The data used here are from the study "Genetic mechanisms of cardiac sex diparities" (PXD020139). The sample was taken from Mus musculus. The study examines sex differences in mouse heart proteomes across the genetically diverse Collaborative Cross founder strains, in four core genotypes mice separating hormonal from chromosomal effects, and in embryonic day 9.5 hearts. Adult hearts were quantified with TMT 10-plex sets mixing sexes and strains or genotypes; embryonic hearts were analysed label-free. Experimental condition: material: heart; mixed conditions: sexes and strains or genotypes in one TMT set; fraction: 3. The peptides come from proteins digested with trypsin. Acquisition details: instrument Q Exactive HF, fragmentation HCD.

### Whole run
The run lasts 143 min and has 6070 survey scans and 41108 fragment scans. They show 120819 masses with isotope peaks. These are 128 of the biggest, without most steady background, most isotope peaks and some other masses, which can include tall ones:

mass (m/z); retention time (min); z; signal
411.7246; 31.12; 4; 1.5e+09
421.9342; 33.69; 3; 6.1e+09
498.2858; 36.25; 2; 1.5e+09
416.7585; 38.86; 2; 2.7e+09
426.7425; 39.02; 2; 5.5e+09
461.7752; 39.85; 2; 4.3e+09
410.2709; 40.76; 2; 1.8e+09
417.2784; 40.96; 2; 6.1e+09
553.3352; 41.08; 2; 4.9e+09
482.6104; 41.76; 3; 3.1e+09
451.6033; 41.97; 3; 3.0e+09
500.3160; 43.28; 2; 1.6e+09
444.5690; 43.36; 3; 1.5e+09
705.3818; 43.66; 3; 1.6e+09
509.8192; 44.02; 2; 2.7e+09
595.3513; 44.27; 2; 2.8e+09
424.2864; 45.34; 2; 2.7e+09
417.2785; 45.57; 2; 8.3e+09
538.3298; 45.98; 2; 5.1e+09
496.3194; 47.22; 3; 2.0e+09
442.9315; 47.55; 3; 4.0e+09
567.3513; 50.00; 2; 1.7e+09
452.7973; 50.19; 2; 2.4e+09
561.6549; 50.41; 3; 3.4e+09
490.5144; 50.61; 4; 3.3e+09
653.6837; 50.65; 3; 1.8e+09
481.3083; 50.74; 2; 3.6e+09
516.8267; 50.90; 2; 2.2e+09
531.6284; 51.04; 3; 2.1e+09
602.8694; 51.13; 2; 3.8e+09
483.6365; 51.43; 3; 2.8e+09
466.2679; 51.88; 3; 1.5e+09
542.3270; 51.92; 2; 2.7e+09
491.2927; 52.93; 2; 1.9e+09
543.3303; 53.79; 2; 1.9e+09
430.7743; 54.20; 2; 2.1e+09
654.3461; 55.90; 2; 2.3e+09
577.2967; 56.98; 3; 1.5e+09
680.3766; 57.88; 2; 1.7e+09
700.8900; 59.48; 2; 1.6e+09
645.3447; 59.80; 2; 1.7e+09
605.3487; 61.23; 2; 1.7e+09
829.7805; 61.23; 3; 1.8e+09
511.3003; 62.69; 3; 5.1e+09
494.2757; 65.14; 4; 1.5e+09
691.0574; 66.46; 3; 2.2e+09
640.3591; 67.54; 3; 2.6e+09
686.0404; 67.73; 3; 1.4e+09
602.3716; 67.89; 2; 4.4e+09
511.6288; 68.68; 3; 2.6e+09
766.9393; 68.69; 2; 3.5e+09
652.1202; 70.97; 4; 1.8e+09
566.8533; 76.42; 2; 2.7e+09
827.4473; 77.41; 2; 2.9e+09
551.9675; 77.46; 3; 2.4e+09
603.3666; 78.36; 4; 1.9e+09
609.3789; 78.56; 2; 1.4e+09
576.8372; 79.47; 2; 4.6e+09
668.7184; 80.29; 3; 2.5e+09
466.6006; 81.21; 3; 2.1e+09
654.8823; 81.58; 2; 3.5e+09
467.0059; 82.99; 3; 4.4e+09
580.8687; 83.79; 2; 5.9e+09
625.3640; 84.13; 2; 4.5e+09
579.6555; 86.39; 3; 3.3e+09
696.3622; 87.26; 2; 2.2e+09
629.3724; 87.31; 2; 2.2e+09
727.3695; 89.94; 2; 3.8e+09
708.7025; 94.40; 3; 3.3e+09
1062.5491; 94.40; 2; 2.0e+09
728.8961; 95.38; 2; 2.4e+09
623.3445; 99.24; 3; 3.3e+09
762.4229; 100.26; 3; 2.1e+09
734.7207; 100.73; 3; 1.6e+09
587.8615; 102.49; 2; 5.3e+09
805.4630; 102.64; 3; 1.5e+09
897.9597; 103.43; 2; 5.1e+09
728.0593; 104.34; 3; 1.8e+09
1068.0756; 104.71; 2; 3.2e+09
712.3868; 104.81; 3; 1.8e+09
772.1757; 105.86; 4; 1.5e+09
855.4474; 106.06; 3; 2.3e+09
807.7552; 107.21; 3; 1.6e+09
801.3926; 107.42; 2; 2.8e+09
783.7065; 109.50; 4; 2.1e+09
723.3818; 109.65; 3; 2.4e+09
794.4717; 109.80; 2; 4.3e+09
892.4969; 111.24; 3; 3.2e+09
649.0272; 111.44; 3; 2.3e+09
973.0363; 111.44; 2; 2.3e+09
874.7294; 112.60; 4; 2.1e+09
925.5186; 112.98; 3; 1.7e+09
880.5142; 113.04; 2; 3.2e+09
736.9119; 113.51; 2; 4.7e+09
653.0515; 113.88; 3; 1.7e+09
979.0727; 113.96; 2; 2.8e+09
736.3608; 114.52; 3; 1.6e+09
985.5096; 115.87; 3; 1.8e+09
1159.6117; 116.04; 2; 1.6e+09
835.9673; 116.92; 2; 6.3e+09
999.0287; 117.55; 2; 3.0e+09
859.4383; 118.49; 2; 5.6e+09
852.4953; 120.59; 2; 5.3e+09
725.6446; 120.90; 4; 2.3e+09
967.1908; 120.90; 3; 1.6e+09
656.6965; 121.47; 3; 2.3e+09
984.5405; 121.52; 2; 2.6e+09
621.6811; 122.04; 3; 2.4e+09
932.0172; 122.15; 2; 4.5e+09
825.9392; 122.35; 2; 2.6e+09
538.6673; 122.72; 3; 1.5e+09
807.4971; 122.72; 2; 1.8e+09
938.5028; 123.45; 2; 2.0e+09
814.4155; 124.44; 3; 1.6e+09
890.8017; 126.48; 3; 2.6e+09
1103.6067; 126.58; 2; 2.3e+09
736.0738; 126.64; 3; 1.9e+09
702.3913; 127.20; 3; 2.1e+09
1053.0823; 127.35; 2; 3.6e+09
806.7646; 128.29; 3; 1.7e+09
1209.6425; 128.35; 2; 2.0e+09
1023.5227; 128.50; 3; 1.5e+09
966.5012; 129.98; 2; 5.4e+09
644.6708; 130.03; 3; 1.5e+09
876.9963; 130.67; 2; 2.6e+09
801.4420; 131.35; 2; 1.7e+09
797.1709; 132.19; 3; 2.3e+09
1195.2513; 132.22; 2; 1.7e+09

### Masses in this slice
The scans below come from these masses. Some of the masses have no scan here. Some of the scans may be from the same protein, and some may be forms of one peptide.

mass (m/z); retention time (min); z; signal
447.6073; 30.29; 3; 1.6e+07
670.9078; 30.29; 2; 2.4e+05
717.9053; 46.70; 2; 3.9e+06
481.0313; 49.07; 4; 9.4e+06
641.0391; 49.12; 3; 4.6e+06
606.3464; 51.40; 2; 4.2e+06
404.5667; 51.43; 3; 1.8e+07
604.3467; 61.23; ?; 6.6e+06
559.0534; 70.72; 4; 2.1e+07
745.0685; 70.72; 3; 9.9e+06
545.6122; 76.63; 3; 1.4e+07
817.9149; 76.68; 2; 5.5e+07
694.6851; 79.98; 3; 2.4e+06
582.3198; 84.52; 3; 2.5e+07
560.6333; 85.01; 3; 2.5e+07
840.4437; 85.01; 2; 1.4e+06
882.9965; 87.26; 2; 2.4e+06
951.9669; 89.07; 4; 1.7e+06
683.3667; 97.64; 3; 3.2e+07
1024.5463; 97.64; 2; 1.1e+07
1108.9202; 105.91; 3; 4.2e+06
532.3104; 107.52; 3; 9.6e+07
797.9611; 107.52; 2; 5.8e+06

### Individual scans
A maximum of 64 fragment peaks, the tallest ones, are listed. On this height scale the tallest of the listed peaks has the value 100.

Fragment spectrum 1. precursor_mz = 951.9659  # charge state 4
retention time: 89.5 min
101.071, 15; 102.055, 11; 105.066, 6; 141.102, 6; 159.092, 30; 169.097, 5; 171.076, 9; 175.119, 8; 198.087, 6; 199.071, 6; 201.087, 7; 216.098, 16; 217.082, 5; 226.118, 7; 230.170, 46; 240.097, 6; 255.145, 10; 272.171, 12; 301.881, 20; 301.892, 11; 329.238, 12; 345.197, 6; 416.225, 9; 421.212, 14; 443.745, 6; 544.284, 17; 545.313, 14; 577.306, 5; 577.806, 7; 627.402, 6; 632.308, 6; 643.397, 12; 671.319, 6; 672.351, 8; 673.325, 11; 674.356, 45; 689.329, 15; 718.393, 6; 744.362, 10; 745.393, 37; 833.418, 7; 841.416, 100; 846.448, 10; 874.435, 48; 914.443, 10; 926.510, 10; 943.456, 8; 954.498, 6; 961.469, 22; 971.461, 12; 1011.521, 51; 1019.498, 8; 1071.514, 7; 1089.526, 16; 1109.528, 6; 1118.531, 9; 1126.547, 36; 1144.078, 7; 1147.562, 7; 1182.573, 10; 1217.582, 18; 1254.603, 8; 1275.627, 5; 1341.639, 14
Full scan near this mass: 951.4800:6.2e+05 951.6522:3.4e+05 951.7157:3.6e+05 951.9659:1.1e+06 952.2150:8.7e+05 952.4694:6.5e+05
Peptide candidates:
1) (tmt)-VSEEAESQQWDTSK(tmt)GDQVSQN(deam)GLPAEQGSPR as its M+1 isotope | 90%
Protein: Spectrin beta chain, non-erythrocytic 1 (Sptbn1, Q62261)
Fragment annotation:
| m/z | ion |
|---|---|
| 101.071 | imm. Q |
| 102.055 | imm. E |
| 141.102 | int PA-CO |
| 159.092 | imm. W |
| 169.097 | int PA |
| 175.119 | y1 |
| 198.087 | int SQ-H2O |
| 199.071 | int SE-H2O |
| 201.087 | int EA |
| 216.098 | int SQ |
| 217.082 | int SE |
| 230.170 | tag ion |
| 255.145 | y2-NH3 |
| 272.171 | y2 |
| 329.238 | b1 |
| 416.225 | y4 |
| 421.212 | y8^2+ |
| 544.284 | y5 |
| 545.313 | b3 |
| 671.319 | y13^2+ |
| 673.325 | y6 |
| 674.356 | b4 |
| 744.362 | y7 |
| 745.393 | b5 |
| 841.416 | y8 |
| 874.435 | b6 |
| 943.456 | b7-H2O |
| 954.498 | y9 |
| 961.469 | b7 |
| 1011.521 | y10 |
| 1071.514 | b8-H2O |
| 1089.526 | b8 |
| 1109.528 | y11-NH3 |
| 1118.531 | b16^2+ |
| 1126.547 | y11 |
| 1182.573 | b17^2+ |
| 1217.582 | b9 |
| 1254.603 | y12 |
| 1275.627 | b19^2+ |
| 1341.639 | y13 |

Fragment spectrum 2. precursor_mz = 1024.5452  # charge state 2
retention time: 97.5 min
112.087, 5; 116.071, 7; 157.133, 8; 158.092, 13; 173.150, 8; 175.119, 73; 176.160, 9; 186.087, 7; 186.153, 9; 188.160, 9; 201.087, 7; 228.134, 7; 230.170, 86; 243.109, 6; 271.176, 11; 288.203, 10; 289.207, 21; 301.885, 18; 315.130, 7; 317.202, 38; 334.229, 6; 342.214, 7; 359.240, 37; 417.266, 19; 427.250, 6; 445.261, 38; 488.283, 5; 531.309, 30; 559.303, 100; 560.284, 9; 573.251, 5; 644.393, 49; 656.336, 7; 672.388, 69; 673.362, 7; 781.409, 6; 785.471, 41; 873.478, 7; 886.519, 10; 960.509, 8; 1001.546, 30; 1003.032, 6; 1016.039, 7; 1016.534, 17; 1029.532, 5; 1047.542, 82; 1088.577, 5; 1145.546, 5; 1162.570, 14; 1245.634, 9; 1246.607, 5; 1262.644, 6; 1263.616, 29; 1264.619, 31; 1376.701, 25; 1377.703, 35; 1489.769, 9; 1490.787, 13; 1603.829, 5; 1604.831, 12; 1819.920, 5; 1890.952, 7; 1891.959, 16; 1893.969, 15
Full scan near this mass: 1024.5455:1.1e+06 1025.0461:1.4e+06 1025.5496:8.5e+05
Peptide candidates:
1) (tmt)-SQNIITDSSSLNAEAIR | 99%
Protein: Spectrin beta chain, non-erythrocytic 1 (Sptbn1, Q62261)
Fragment annotation:
| m/z | ion |
|---|---|
| 112.087 | imm. R-NH3 |
| 158.092 | y1-NH3 |
| 175.119 | y1 |
| 186.087 | int NA |
| 201.087 | int AE |
| 228.134 | int NI |
| 230.170 | tag ion |
| 243.109 | int QN |
| 271.176 | y2-NH3 |
| 288.203 | y2 |
| 289.207 | a1 |
| 315.130 | int NAE |
| 317.202 | b1 |
| 342.214 | y3-NH3 |
| 359.240 | y3 |
| 417.266 | a2 |
| 427.250 | b2-H2O |
| 445.261 | b2 |
| 488.283 | y4 |
| 531.309 | a3 |
| 559.303 | b3 |
| 644.393 | a4 |
| 656.336 | y6-NH3 |
| 672.388 | b4 |
| 673.362 | y6 |
| 785.471 | b5 |
| 873.478 | y8 |
| 886.519 | b6 |
| 960.509 | y9 |
| 1001.546 | b7 |
| 1016.039 | precursor-NH3^2+ |
| 1029.532 | y10-H2O |
| 1047.542 | y10 |
| 1088.577 | b8 |
| 1145.546 | y11-NH3 |
| 1162.570 | y11 |
| 1262.644 | b10 |
| 1263.616 | y12 |
| 1264.619 | y12 13C |
| 1376.701 | y13 |
| 1377.703 | y13 13C |
| 1489.769 | b12 |
| 1603.829 | y15 |

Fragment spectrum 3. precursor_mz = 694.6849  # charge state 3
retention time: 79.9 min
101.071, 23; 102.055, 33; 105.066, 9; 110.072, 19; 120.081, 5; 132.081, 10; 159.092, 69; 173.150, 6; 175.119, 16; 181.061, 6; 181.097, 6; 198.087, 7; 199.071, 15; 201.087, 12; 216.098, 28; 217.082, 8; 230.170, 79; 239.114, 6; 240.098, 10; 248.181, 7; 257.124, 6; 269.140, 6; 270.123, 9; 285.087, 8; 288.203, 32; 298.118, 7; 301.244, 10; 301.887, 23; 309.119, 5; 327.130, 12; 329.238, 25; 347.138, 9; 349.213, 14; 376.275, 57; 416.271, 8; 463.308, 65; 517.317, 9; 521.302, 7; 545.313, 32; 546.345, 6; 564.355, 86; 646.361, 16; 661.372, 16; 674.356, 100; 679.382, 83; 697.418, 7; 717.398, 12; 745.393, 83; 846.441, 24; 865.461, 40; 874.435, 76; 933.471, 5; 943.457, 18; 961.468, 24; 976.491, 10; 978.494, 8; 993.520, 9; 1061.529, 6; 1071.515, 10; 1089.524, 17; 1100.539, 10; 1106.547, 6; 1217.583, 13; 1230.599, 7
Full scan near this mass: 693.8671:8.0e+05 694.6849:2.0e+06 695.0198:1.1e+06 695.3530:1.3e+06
Peptide candidates:
1) (tmt)-VSEEAESQQWDTSK(tmt) | 99%
Protein: Spectrin beta chain, non-erythrocytic 1 (Sptbn1, Q62261)
Fragment annotation:
| m/z | ion |
|---|---|
| 101.071 | imm. Q |
| 102.055 | imm. E |
| 159.092 | imm. W |
| 198.087 | int SQ-H2O |
| 199.071 | int SE-H2O |
| 201.087 | int EA |
| 216.098 | int SQ |
| 217.082 | int SE |
| 230.170 | tag ion |
| 257.124 | int QQ |
| 301.244 | a1 |
| 329.238 | b1 |
| 376.275 | y1 |
| 416.271 | b2 |
| 463.308 | y2 |
| 517.317 | a3 |
| 545.313 | b3 |
| 546.345 | y3-H2O |
| 564.355 | y3 |
| 646.361 | a4 |
| 661.372 | y4-H2O |
| 674.356 | b4 |
| 679.382 | y4 |
| 717.398 | a5 |
| 745.393 | b5 |
| 846.441 | a6 |
| 865.461 | y5 |
| 874.435 | b6 |
| 933.471 | a7 |
| 943.457 | b7-H2O |
| 961.468 | b7 |
| 976.491 | y6-NH3 |
| 993.520 | y6 |
| 1061.529 | a8 |
| 1071.515 | b8-H2O |
| 1089.524 | b8 |
| 1217.583 | b9 |

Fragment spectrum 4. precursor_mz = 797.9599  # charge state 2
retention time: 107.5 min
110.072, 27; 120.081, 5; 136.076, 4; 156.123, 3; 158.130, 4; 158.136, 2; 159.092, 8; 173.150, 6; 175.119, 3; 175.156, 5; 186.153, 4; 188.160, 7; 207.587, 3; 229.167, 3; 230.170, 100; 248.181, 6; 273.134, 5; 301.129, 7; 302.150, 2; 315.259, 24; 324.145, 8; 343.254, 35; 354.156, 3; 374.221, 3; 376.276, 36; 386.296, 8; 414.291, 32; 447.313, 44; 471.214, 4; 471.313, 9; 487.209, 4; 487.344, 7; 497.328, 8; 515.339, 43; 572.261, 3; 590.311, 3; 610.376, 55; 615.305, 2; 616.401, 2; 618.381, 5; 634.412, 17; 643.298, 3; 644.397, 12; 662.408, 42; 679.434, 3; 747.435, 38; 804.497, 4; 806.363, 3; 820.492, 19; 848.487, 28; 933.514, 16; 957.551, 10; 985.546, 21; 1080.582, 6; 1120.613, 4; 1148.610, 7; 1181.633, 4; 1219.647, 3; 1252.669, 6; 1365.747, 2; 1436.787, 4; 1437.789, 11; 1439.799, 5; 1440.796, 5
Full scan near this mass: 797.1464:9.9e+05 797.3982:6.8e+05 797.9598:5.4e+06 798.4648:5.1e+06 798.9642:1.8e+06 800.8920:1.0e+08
Peptide candidates:
1) (tmt)-LATFWHYAK(tmt) | 99%
Protein: ATP synthase F(0) complex subunit g, mitochondrial (Atp5mg, Q9CPQ8)
Fragment annotation:
| m/z | ion |
|---|---|
| 110.072 | imm. H |
| 120.081 | imm. F |
| 136.076 | imm. Y |
| 159.092 | imm. W |
| 230.170 | tag ion |
| 273.134 | int HY-CO |
| 301.129 | int HY |
| 315.259 | a1 |
| 324.145 | int WH |
| 343.254 | b1 |
| 374.221 | y4^2+ |
| 376.276 | y1 |
| 386.296 | a2 |
| 414.291 | b2 |
| 447.313 | y2 |
| 471.214 | int FWH |
| 487.209 | int WHY |
| 487.344 | a3 |
| 497.328 | b3-H2O |
| 515.339 | b3 |
| 572.261 | int TFWH |
| 610.376 | y3 |
| 634.412 | a4 |
| 644.397 | b4-H2O |
| 662.408 | b4 |
| 747.435 | y4 |
| 820.492 | a5 |
| 848.487 | b5 |
| 933.514 | y5 |
| 957.551 | a6 |
| 985.546 | b6 |
| 1080.582 | y6 |
| 1120.613 | a7 |
| 1148.610 | b7 |
| 1181.633 | y7 |
| 1219.647 | b8 |
| 1252.669 | y8 |

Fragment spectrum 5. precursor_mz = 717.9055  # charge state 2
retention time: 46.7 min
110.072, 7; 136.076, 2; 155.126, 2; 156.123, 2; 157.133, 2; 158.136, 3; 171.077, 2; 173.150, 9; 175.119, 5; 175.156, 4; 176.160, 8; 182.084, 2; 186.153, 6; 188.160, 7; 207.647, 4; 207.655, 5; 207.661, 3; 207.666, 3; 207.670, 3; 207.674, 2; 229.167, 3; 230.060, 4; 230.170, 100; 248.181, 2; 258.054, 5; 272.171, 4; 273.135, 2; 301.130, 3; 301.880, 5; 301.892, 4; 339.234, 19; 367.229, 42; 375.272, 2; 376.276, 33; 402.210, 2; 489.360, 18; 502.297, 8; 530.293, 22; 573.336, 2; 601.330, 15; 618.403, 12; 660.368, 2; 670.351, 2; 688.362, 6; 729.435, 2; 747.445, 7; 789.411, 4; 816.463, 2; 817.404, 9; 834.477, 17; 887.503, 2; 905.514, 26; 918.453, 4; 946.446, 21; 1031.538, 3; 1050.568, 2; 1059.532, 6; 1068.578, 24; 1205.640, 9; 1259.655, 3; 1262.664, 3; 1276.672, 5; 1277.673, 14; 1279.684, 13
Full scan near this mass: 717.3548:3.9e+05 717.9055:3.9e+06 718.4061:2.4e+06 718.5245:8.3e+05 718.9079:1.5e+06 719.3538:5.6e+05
Peptide candidates:
1) (tmt)-HYASEEIK(tmt) | 99%
Protein: Spectrin beta chain, non-erythrocytic 1 (Sptbn1, Q62261)
Fragment annotation:
| m/z | ion |
|---|---|
| 110.072 | imm. H |
| 136.076 | imm. Y |
| 230.170 | tag ion |
| 339.234 | a1 |
| 367.229 | b1 |
| 376.276 | y1 |
| 489.360 | y2 |
| 502.297 | a2 |
| 530.293 | b2 |
| 573.336 | a3 |
| 601.330 | b3 |
| 618.403 | y3 |
| 660.368 | a4 |
| 670.351 | b4-H2O |
| 688.362 | b4 |
| 729.435 | y4-H2O |
| 747.445 | y4 |
| 789.411 | a5 |
| 816.463 | y5-H2O |
| 817.404 | b5 |
| 834.477 | y5 |
| 887.503 | y6-H2O |
| 905.514 | y6 |
| 918.453 | a6 |
| 946.446 | b6 |
| 1031.538 | a7 |
| 1050.568 | y7-H2O |
| 1059.532 | b7 |
| 1068.578 | y7 |

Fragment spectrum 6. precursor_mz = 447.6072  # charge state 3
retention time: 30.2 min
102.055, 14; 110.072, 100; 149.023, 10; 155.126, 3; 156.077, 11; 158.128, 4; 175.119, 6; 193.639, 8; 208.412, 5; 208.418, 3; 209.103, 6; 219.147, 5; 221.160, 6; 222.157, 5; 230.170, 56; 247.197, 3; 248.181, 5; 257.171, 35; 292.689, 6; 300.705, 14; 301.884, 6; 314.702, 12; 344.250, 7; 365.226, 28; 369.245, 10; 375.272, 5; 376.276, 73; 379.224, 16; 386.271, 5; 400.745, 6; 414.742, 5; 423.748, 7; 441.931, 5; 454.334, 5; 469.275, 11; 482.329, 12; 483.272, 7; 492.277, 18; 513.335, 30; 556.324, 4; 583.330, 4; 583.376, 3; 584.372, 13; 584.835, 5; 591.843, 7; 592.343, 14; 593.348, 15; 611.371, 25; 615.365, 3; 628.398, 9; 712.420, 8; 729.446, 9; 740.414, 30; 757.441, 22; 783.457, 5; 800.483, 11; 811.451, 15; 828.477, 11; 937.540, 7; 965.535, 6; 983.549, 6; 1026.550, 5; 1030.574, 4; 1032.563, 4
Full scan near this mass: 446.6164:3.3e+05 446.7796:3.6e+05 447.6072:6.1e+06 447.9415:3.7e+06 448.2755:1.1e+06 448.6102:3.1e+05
Peptide candidates:
1) (tmt)-RLEEAHK(tmt) | 95%
Protein: Spectrin beta chain, non-erythrocytic 1 (Sptbn1, Q62261)
Fragment annotation:
| m/z | ion |
|---|---|
| 102.055 | imm. E |
| 110.072 | imm. H |
| 193.639 | b1^2+ |
| 209.103 | int AH |
| 230.170 | tag ion |
| 257.171 | y2^2+ |
| 292.689 | y3^2+ |
| 314.702 | b3^2+ |
| 376.276 | y1 |
| 379.224 | b4^2+ |
| 386.271 | b1 |
| 414.742 | b5^2+ |
| 441.931 | precursor-NH3^3+ |
| 482.329 | b2-NH3 |
| 483.272 | b6^2+ |
| 513.335 | y2 |
| 584.372 | y3 |
| 611.371 | b3-NH3 |
| 628.398 | b3 |
| 729.446 | a4 |
| 740.414 | b4-NH3 |
| 757.441 | b4 |
| 800.483 | a5 |
| 811.451 | b5-NH3 |
| 828.477 | b5 |
| 937.540 | a6 |
| 965.535 | b6 |

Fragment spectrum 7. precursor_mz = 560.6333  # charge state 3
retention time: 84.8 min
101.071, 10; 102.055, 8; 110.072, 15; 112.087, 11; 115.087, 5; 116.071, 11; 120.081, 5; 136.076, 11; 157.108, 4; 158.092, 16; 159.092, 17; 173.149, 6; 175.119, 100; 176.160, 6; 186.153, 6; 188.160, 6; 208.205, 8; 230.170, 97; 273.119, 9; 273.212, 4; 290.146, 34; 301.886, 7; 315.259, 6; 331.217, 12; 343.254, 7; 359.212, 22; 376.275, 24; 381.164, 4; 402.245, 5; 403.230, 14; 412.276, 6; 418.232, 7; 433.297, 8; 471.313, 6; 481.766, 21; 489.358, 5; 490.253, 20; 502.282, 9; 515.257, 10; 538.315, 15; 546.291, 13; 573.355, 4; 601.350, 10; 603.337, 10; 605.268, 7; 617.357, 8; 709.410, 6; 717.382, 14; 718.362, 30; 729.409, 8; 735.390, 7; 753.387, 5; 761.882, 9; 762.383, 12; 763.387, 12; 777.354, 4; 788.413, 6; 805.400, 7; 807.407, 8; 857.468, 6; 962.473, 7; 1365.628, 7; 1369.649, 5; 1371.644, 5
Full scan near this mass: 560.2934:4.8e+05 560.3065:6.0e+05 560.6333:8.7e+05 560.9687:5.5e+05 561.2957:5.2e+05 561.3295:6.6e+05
Peptide candidates:
1) (tmt)-EMIDK(tmt)WEDR | 99%
Protein: Spectrin beta chain, non-erythrocytic 1 (Sptbn1, Q62261)
Fragment annotation:
| m/z | ion |
|---|---|
| 102.055 | imm. E |
| 112.087 | imm. R-NH3 |
| 157.108 | y1-H2O |
| 158.092 | y1-NH3 |
| 159.092 | imm. W |
| 175.119 | y1 |
| 230.170 | tag ion |
| 273.119 | y2-NH3 |
| 290.146 | y2 |
| 331.217 | a1 |
| 359.212 | b1 |
| 481.766 | y5^2+ |
| 490.253 | b2 |
| 538.315 | b5^2+ |
| 603.337 | b3 |
| 605.268 | y4 |
| 718.362 | b4 |
| 753.387 | b8^2+ |
| 788.413 | int DK(tmt)WE |

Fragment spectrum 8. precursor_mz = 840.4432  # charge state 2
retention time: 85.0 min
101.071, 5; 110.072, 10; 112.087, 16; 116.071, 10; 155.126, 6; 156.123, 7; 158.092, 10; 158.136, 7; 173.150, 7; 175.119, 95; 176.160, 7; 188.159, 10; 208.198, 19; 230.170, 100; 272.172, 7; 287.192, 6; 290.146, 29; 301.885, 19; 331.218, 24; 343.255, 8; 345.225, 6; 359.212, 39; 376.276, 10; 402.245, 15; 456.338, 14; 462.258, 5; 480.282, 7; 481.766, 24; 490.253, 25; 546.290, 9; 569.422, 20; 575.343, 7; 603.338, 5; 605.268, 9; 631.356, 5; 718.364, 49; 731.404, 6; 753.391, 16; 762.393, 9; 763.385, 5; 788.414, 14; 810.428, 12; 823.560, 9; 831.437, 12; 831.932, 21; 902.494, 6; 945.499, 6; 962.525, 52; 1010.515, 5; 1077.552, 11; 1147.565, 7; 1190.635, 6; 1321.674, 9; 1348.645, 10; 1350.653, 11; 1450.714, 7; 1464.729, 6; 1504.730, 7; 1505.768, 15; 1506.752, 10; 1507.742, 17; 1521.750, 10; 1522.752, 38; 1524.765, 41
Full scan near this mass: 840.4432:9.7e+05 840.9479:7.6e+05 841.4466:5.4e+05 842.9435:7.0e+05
Same neutral mass as scan 7, in a different charge state and at about the same time. Shared peaks include scan 7's b2, b3, b4, b8^2+, y1, y2, y4 and y5^2+.
Peptide candidates:
1) (tmt)-EMIDK(tmt)WEDR | 99%
Protein: Spectrin beta chain, non-erythrocytic 1 (Sptbn1, Q62261)
Fragment annotation:
| m/z | ion |
|---|---|
| 112.087 | imm. R-NH3 |
| 158.092 | y1-NH3 |
| 175.119 | y1 |
| 230.170 | tag ion |
| 290.146 | y2 |
| 331.218 | a1 |
| 359.212 | b1 |
| 462.258 | a2 |
| 481.766 | y5^2+ |
| 490.253 | b2 |
| 575.343 | a3 |
| 603.338 | b3 |
| 605.268 | y4 |
| 631.356 | b6^2+ |
| 718.364 | b4 |
| 753.391 | b8^2+ |
| 788.414 | int DK(tmt)WE |
| 831.437 | precursor-H2O^2+ |
| 831.932 | precursor-NH3^2+ |
| 945.499 | y5-NH3 |
| 962.525 | y5 |
| 1077.552 | y6 |
| 1190.635 | y7 |
| 1321.674 | y8 |
| 1505.768 | b8 |

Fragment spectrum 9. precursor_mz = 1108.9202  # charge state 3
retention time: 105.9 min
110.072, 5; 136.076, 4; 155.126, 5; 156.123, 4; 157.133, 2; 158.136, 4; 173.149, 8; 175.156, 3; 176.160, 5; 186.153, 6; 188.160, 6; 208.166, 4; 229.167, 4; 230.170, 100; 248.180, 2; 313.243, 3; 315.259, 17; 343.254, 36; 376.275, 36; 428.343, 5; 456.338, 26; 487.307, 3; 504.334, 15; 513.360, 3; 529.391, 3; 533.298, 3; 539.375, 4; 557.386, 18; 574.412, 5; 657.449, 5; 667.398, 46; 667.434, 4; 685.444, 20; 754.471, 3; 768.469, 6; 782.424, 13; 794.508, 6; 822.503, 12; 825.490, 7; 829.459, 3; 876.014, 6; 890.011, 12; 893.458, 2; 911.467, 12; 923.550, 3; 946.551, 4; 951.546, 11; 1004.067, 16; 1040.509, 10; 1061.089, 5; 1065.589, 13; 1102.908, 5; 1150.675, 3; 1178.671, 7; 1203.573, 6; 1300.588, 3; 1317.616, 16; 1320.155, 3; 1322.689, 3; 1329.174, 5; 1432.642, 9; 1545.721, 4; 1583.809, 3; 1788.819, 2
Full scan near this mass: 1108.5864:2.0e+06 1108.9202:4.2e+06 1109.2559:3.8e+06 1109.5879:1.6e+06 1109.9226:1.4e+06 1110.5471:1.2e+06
Peptide candidates:
1) (tmt)-LLTQHENIK(tmt)NEIDNYEEDYQK(tmt) as its M+1 isotope | 99%
Protein: Spectrin beta chain, non-erythrocytic 1 (Sptbn1, Q62261)
Fragment annotation:
| m/z | ion |
|---|---|
| 110.072 | imm. H |
| 136.076 | imm. Y |
| 230.170 | tag ion |
| 315.259 | a1 |
| 343.254 | b1 |
| 376.275 | y1 |
| 428.343 | a2 |
| 456.338 | b2 |
| 487.307 | y2-NH3 |
| 504.334 | y2 |
| 529.391 | a3 |
| 533.298 | b7^2+ |
| 539.375 | b3-H2O |
| 557.386 | b3 |
| 657.449 | a4 |
| 667.398 | y3 |
| 667.434 | b4-H2O |
| 685.444 | b4 |
| 768.469 | b9^2+ |
| 782.424 | y4 |
| 794.508 | a5 |
| 822.503 | b5 |
| 825.490 | b10^2+ |
| 890.011 | b11^2+ |
| 893.458 | y5-H2O |
| 911.467 | y5 |
| 923.550 | a6 |
| 946.551 | b12^2+ |
| 951.546 | b6 |
| 1004.067 | b13^2+ |
| 1040.509 | y6 |
| 1061.089 | b14^2+ |
| 1065.589 | b7 |
| 1102.908 | precursor-NH3^3+ |
| 1150.675 | a8 |
| 1178.671 | b8 |
| 1203.573 | y7 |
| 1300.588 | y8-NH3 |
| 1317.616 | y8 |
| 1320.155 | y17^2+ |
| 1329.174 | b18^2+ |
| 1432.642 | y9 |
| 1545.721 | y10 |
| 1788.819 | y12 |

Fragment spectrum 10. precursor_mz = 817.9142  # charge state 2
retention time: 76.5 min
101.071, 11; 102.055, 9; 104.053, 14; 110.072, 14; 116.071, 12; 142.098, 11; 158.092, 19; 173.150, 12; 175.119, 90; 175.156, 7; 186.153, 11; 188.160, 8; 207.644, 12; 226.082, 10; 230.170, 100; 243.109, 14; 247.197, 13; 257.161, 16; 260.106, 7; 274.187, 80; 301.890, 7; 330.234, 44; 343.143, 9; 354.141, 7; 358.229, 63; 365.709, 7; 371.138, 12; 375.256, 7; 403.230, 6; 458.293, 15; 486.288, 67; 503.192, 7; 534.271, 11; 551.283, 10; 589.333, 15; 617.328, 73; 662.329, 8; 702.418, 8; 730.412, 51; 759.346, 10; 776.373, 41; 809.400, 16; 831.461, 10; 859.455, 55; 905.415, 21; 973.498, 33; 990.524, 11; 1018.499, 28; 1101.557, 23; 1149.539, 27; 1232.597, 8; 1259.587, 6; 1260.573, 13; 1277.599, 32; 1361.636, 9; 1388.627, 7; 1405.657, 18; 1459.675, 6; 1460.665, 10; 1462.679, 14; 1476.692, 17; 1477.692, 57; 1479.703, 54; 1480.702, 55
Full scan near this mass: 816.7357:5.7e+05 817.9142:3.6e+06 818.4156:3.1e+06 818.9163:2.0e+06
Peptide candidates:
1) (tmt)-QQMLENQMEVR | 99%
Protein: Spectrin beta chain, non-erythrocytic 1 (Sptbn1, Q62261)
Fragment annotation:
| m/z | ion |
|---|---|
| 101.071 | imm. Q |
| 102.055 | imm. E |
| 104.053 | imm. M |
| 158.092 | y1-NH3 |
| 175.119 | y1 |
| 230.170 | tag ion |
| 243.109 | int NQ |
| 257.161 | y2-NH3 |
| 260.106 | int QM |
| 274.187 | y2 |
| 330.234 | a1 |
| 358.229 | b1 |
| 403.230 | y3 |
| 458.293 | a2 |
| 486.288 | b2 |
| 503.192 | int ENQM |
| 534.271 | y4 |
| 589.333 | a3 |
| 617.328 | b3 |
| 662.329 | y5 |
| 702.418 | a4 |
| 730.412 | b4 |
| 759.346 | y6-NH3 |
| 776.373 | y6 |
| 809.400 | precursor-NH3^2+ |
| 831.461 | a5 |
| 859.455 | b5 |
| 905.415 | y7 |
| 973.498 | b6 |
| 1018.499 | y8 |
| 1101.557 | b7 |
| 1149.539 | y9 |
| 1232.597 | b8 |
| 1259.587 | y10-H2O |
| 1260.573 | y10-NH3 |
| 1277.599 | y10 |
| 1361.636 | b9 |

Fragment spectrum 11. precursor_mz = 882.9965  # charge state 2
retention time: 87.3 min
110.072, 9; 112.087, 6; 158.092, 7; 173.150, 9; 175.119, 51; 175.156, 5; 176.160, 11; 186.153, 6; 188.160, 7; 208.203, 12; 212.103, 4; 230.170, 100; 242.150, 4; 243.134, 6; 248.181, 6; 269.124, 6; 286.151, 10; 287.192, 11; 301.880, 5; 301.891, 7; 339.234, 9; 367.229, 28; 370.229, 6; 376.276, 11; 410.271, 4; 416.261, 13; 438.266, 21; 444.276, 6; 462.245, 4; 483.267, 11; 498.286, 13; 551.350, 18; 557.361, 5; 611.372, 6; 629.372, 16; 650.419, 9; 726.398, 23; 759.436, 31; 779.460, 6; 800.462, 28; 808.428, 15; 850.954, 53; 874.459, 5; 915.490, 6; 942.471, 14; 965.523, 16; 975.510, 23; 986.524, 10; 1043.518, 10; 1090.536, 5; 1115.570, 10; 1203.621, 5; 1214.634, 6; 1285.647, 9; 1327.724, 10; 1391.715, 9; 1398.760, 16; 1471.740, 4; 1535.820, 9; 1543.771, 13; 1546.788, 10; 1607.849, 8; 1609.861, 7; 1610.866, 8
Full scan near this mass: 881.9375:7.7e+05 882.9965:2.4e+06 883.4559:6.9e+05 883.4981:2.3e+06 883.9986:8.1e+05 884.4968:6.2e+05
Peptide candidates:
1) (tmt)-HALVEADIAIQAER | 99%
Protein: Spectrin beta chain, non-erythrocytic 1 (Sptbn1, Q62261)
Fragment annotation:
| m/z | ion |
|---|---|
| 110.072 | imm. H |
| 112.087 | imm. R-NH3 |
| 158.092 | y1-NH3 |
| 175.119 | y1 |
| 230.170 | tag ion |
| 286.151 | y2-H2O |
| 339.234 | a1 |
| 367.229 | b1 |
| 410.271 | a2 |
| 438.266 | b2 |
| 483.267 | b7^2+ |
| 551.350 | b3 |
| 650.419 | b4 |
| 779.460 | b5 |
| 800.462 | y7 |
| 915.490 | y8 |
| 965.523 | b7 |
| 986.524 | y9 |
| 1115.570 | y10 |
| 1214.634 | y11 |
| 1327.724 | y12 |
| 1398.760 | y13 |

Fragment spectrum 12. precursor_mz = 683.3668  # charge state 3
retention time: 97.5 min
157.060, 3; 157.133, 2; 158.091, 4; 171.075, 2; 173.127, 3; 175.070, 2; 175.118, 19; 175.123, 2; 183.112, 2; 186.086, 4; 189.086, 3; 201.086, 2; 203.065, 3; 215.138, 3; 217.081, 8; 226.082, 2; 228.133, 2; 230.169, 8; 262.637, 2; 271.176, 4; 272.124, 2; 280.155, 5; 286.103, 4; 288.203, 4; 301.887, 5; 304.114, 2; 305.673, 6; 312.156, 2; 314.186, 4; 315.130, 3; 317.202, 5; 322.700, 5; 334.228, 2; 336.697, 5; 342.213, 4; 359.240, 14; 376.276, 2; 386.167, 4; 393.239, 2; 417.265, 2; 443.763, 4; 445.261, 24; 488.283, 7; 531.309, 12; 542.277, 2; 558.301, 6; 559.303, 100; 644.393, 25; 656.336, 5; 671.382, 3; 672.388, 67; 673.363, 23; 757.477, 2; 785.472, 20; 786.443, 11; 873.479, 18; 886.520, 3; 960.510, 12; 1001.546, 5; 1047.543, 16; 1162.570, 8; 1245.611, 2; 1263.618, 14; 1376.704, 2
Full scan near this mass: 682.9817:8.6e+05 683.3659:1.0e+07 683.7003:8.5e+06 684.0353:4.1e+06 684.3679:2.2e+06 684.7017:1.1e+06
The same neutral mass as scan 2, at another charge and at about the same time. Shared peaks include scan 2's y4, y6, y8, y9, y10, y11, y12 and y13.
Peptide candidates:
1) (tmt)-SQNIITDSSSLNAEAIR | 99%
Protein: Spectrin beta chain, non-erythrocytic 1 (Sptbn1, Q62261)
Fragment annotation:
| m/z | ion |
|---|---|
| 157.060 | int SS-H2O |
| 158.091 | y1-NH3 |
| 175.070 | int SS |
| 175.118 | y1 |
| 186.086 | int NA |
| 189.086 | int TD-CO |
| 201.086 | int AE |
| 203.065 | int DS |
| 215.138 | int IT |
| 217.081 | int TD |
| 228.133 | int NI |
| 230.169 | tag ion |
| 271.176 | y2-NH3 |
| 272.124 | int AEA |
| 286.103 | int TDS-H2O |
| 288.203 | y2 |
| 304.114 | int TDS |
| 315.130 | int NAE |
| 317.202 | b1 |
| 342.213 | y3-NH3 |
| 359.240 | y3 |
| 386.167 | int NAEA |
| 417.265 | a2 |
| 445.261 | b2 |
| 488.283 | y4 |
| 531.309 | a3 |
| 542.277 | b3-NH3 |
| 559.303 | b3 |
| 644.393 | a4 |
| 656.336 | y6-NH3 |
| 672.388 | b4 |
| 673.363 | y6 |
| 757.477 | a5 |
| 785.472 | b5 |
| 786.443 | y7 |
| 873.479 | y8 |
| 886.520 | b6 |
| 960.510 | y9 |
| 1001.546 | b7 |
| 1047.543 | y10 |
| 1162.570 | y11 |
| 1245.611 | b10-NH3 |
| 1263.618 | y12 |
| 1376.704 | y13 |

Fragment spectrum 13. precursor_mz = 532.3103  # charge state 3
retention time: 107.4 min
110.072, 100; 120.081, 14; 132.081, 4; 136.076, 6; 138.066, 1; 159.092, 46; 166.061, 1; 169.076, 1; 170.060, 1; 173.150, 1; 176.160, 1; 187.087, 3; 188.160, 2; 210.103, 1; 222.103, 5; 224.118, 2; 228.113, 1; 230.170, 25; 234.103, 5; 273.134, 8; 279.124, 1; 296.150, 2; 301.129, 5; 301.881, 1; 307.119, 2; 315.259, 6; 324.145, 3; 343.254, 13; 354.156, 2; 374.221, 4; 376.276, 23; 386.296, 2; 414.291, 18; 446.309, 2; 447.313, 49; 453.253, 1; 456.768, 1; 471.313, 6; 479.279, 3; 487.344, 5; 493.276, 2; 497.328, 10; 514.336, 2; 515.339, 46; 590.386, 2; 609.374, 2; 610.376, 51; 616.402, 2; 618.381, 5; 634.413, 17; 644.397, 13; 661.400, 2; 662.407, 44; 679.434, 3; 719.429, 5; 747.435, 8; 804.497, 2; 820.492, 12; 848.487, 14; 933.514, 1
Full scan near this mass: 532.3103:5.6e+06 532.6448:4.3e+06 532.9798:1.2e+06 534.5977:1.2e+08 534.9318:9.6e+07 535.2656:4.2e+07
The same neutral mass as scan 4, at another charge and at about the same time. Recurring here: scan 4's b4, b5, y1, y2, y3, y4, y4^2+ and y5.
Peptide candidates:
1) (tmt)-LATFWHYAK(tmt) | 99%
Protein: ATP synthase F(0) complex subunit g, mitochondrial (Atp5mg, Q9CPQ8)
Fragment annotation:
| m/z | ion |
|---|---|
| 110.072 | imm. H |
| 120.081 | imm. F |
| 136.076 | imm. Y |
| 159.092 | imm. W |
| 230.170 | tag ion |
| 273.134 | int HY-CO |
| 296.150 | int WH-CO |
| 301.129 | int HY |
| 315.259 | a1 |
| 324.145 | int WH |
| 343.254 | b1 |
| 374.221 | y4^2+ |
| 376.276 | y1 |
| 386.296 | a2 |
| 414.291 | b2 |
| 447.313 | y2 |
| 487.344 | a3 |
| 493.276 | b6^2+ |
| 497.328 | b3-H2O |
| 515.339 | b3 |
| 610.376 | y3 |
| 634.413 | a4 |
| 644.397 | b4-H2O |
| 662.407 | b4 |
| 747.435 | y4 |
| 820.492 | a5 |
| 848.487 | b5 |
| 933.514 | y5 |

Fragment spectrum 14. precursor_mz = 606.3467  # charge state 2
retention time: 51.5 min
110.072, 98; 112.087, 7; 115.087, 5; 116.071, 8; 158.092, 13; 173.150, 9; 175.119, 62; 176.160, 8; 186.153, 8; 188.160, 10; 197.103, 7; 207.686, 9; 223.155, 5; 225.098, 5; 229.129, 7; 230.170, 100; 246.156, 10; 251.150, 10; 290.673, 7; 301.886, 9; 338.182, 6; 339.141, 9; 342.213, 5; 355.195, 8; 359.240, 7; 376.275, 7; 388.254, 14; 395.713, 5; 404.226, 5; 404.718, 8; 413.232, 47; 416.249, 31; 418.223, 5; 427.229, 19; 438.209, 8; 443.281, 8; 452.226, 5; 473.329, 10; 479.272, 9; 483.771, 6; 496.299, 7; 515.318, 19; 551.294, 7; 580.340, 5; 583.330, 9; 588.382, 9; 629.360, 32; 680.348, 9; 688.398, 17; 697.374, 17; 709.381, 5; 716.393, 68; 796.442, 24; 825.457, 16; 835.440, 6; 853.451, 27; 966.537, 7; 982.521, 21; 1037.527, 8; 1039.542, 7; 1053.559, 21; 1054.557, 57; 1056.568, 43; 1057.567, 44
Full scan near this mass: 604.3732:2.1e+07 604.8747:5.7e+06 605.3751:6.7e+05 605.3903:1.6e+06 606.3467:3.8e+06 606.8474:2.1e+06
Peptide candidates:
1) (tmt)-WVNSHLAR | 99%
Protein: Spectrin beta chain, non-erythrocytic 1 (Sptbn1, Q62261) (or a close relative)
Fragment annotation:
| m/z | ion |
|---|---|
| 110.072 | imm. H |
| 112.087 | imm. R-NH3 |
| 158.092 | y1-NH3 |
| 175.119 | y1 |
| 197.103 | int SH-CO |
| 223.155 | int HL-CO |
| 225.098 | int SH |
| 229.129 | y2-NH3 |
| 230.170 | tag ion |
| 246.156 | y2 |
| 251.150 | int HL |
| 338.182 | int SHL |
| 339.141 | int NSH |
| 342.213 | y3-NH3 |
| 359.240 | y3 |
| 388.254 | a1 |
| 416.249 | b1 |
| 418.223 | b5-H2O^2+ |
| 427.229 | b5^2+ |
| 438.209 | int VNSH |
| 452.226 | int NSHL |
| 479.272 | y4-NH3 |
| 483.771 | b6^2+ |
| 496.299 | y4 |
| 515.318 | b2 |
| 583.330 | y5 |
| 629.360 | b3 |
| 680.348 | y6-NH3 |
| 688.398 | a4 |
| 697.374 | y6 |
| 716.393 | b4 |
| 796.442 | y7 |
| 825.457 | a5 |
| 835.440 | b5-H2O |
| 853.451 | b5 |
| 966.537 | b6 |

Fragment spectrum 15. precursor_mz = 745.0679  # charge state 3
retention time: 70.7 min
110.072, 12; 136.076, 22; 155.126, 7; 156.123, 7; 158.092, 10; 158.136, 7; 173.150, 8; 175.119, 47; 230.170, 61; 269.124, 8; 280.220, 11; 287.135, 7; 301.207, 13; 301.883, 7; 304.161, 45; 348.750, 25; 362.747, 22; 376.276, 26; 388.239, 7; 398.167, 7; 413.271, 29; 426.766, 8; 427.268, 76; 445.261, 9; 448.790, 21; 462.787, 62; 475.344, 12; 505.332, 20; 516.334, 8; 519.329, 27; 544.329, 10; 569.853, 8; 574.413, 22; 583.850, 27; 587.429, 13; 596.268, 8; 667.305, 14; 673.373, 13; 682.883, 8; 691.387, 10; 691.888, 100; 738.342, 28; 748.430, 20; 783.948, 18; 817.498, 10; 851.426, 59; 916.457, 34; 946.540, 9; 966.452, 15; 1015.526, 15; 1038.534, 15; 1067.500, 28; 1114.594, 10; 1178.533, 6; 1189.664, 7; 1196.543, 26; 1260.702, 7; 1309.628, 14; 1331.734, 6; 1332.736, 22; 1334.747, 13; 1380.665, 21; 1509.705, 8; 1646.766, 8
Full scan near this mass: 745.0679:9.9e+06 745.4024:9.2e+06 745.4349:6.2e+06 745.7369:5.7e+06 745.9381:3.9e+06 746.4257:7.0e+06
Peptide candidates:
1) (tmt)-K(tmt)HEAIETDIAAYEER | 99%
Protein: Spectrin beta chain, non-erythrocytic 1 (Sptbn1, Q62261)
Fragment annotation:
| m/z | ion |
|---|---|
| 110.072 | imm. H |
| 136.076 | imm. Y |
| 158.092 | y1-NH3 |
| 175.119 | y1 |
| 230.170 | tag ion |
| 287.135 | y2-NH3 |
| 304.161 | y2 |
| 362.747 | b2^2+ |
| 427.268 | b3^2+ |
| 462.787 | b4^2+ |
| 519.329 | b5^2+ |
| 583.850 | b6^2+ |
| 587.429 | b1 |
| 596.268 | y4 |
| 667.305 | y5 |
| 682.883 | b8-H2O^2+ |
| 691.888 | b8^2+ |
| 738.342 | y6 |
| 748.430 | b9^2+ |
| 783.948 | b10^2+ |
| 851.426 | y7 |
| 966.452 | y8 |
| 1067.500 | y9 |
| 1178.533 | y10-H2O |
| 1196.543 | y10 |
| 1309.628 | y11 |
| 1380.665 | y12 |
| 1509.705 | y13 |
| 1646.766 | y14 |

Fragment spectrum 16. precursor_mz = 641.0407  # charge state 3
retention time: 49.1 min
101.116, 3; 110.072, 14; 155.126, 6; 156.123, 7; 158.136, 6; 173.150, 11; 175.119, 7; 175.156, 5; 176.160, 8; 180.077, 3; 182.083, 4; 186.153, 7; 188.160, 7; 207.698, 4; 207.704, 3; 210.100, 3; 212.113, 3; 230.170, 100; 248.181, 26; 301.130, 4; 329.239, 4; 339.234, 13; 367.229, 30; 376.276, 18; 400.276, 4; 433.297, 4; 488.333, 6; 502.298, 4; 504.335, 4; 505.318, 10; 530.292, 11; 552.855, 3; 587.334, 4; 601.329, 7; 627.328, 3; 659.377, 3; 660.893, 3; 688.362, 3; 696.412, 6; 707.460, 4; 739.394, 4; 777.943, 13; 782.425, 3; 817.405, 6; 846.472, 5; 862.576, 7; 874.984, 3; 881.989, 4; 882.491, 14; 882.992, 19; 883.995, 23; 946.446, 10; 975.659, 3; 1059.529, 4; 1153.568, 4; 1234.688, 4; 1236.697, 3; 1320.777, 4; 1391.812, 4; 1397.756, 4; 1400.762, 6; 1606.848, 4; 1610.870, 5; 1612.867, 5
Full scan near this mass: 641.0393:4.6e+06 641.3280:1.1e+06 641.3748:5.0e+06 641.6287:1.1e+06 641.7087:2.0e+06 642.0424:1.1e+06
Relative to scan 5, this peptide measures about 486.30 Da heavier. The peaks in common include scan 5's b1, b2, b3, b4, b5, b6, b7 and y1. Shifted by that mass: scan 5's y2 to 975.659 (y4 here), y5 to 1320.777 (y7 here), y6 to 1391.812 (y8 here).
Peptide candidates:
1) (tmt)-HYASEEIK(tmt)EK(tmt) | 99%
Protein: Spectrin beta chain, non-erythrocytic 1 (Sptbn1, Q62261)
Fragment annotation:
| m/z | ion |
|---|---|
| 110.072 | imm. H |
| 230.170 | tag ion |
| 339.234 | a1 |
| 367.229 | b1 |
| 376.276 | y1 |
| 488.333 | y4^2+ |
| 502.298 | a2 |
| 505.318 | y2 |
| 530.292 | b2 |
| 552.855 | y5^2+ |
| 601.329 | b3 |
| 660.893 | y7^2+ |
| 688.362 | b4 |
| 696.412 | y8^2+ |
| 777.943 | y9^2+ |
| 817.405 | b5 |
| 862.576 | y3 |
| 946.446 | b6 |
| 975.659 | y4 |
| 1059.529 | b7 |
| 1320.777 | y7 |
| 1391.812 | y8 |

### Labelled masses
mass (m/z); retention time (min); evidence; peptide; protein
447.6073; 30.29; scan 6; (tmt)-RLEEAHK(tmt); Sptbn1
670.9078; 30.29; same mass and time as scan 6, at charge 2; (tmt)-RLEEAHK(tmt); Sptbn1
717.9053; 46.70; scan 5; (tmt)-HYASEEIK(tmt); Sptbn1
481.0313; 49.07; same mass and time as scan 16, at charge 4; (tmt)-HYASEEIK(tmt)EK(tmt); Sptbn1
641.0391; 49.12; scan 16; (tmt)-HYASEEIK(tmt)EK(tmt); Sptbn1
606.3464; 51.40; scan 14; (tmt)-WVNSHLAR; Sptbn1 (or a close relative)
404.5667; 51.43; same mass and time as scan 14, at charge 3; (tmt)-WVNSHLAR; Sptbn1 (or a close relative)
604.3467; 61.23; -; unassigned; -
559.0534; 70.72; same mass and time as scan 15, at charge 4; (tmt)-K(tmt)HEAIETDIAAYEER; Sptbn1
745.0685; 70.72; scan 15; (tmt)-K(tmt)HEAIETDIAAYEER; Sptbn1
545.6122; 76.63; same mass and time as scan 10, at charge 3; (tmt)-QQMLENQMEVR; Sptbn1
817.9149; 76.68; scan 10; (tmt)-QQMLENQMEVR; Sptbn1
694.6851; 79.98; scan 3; (tmt)-VSEEAESQQWDTSK(tmt); Sptbn1
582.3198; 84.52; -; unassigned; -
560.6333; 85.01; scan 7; (tmt)-EMIDK(tmt)WEDR; Sptbn1
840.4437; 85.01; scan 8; (tmt)-EMIDK(tmt)WEDR; Sptbn1
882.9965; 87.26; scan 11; (tmt)-HALVEADIAIQAER; Sptbn1
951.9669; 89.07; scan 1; (tmt)-VSEEAESQQWDTSK(tmt)GDQVSQN(deam)GLPAEQGSPR as its M+1 isotope; Sptbn1
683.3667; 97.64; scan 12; (tmt)-SQNIITDSSSLNAEAIR; Sptbn1
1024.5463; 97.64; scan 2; (tmt)-SQNIITDSSSLNAEAIR; Sptbn1
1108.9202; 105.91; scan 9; (tmt)-LLTQHENIK(tmt)NEIDNYEEDYQK(tmt) as its M+1 isotope; Sptbn1
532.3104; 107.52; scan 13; (tmt)-LATFWHYAK(tmt); Atp5mg
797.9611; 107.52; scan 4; (tmt)-LATFWHYAK(tmt); Atp5mg

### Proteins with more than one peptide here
- Scans 1, 2, 3, 5, 6, 7, 8, 9, 10, 11, 12, 14, 15 and 16: 12 peptides of Spectrin beta chain, non-erythrocytic 1 (Sptbn1, Q62261). These scans cover residues 63-70, 463-477, 570-583, 1100-1120, 1422-1432, 1548-1564, 1587-1593, 1982-1991, 2001-2009 and 2109-2139 of its 2363 residues. 1 of the peptides could also come from a close relative.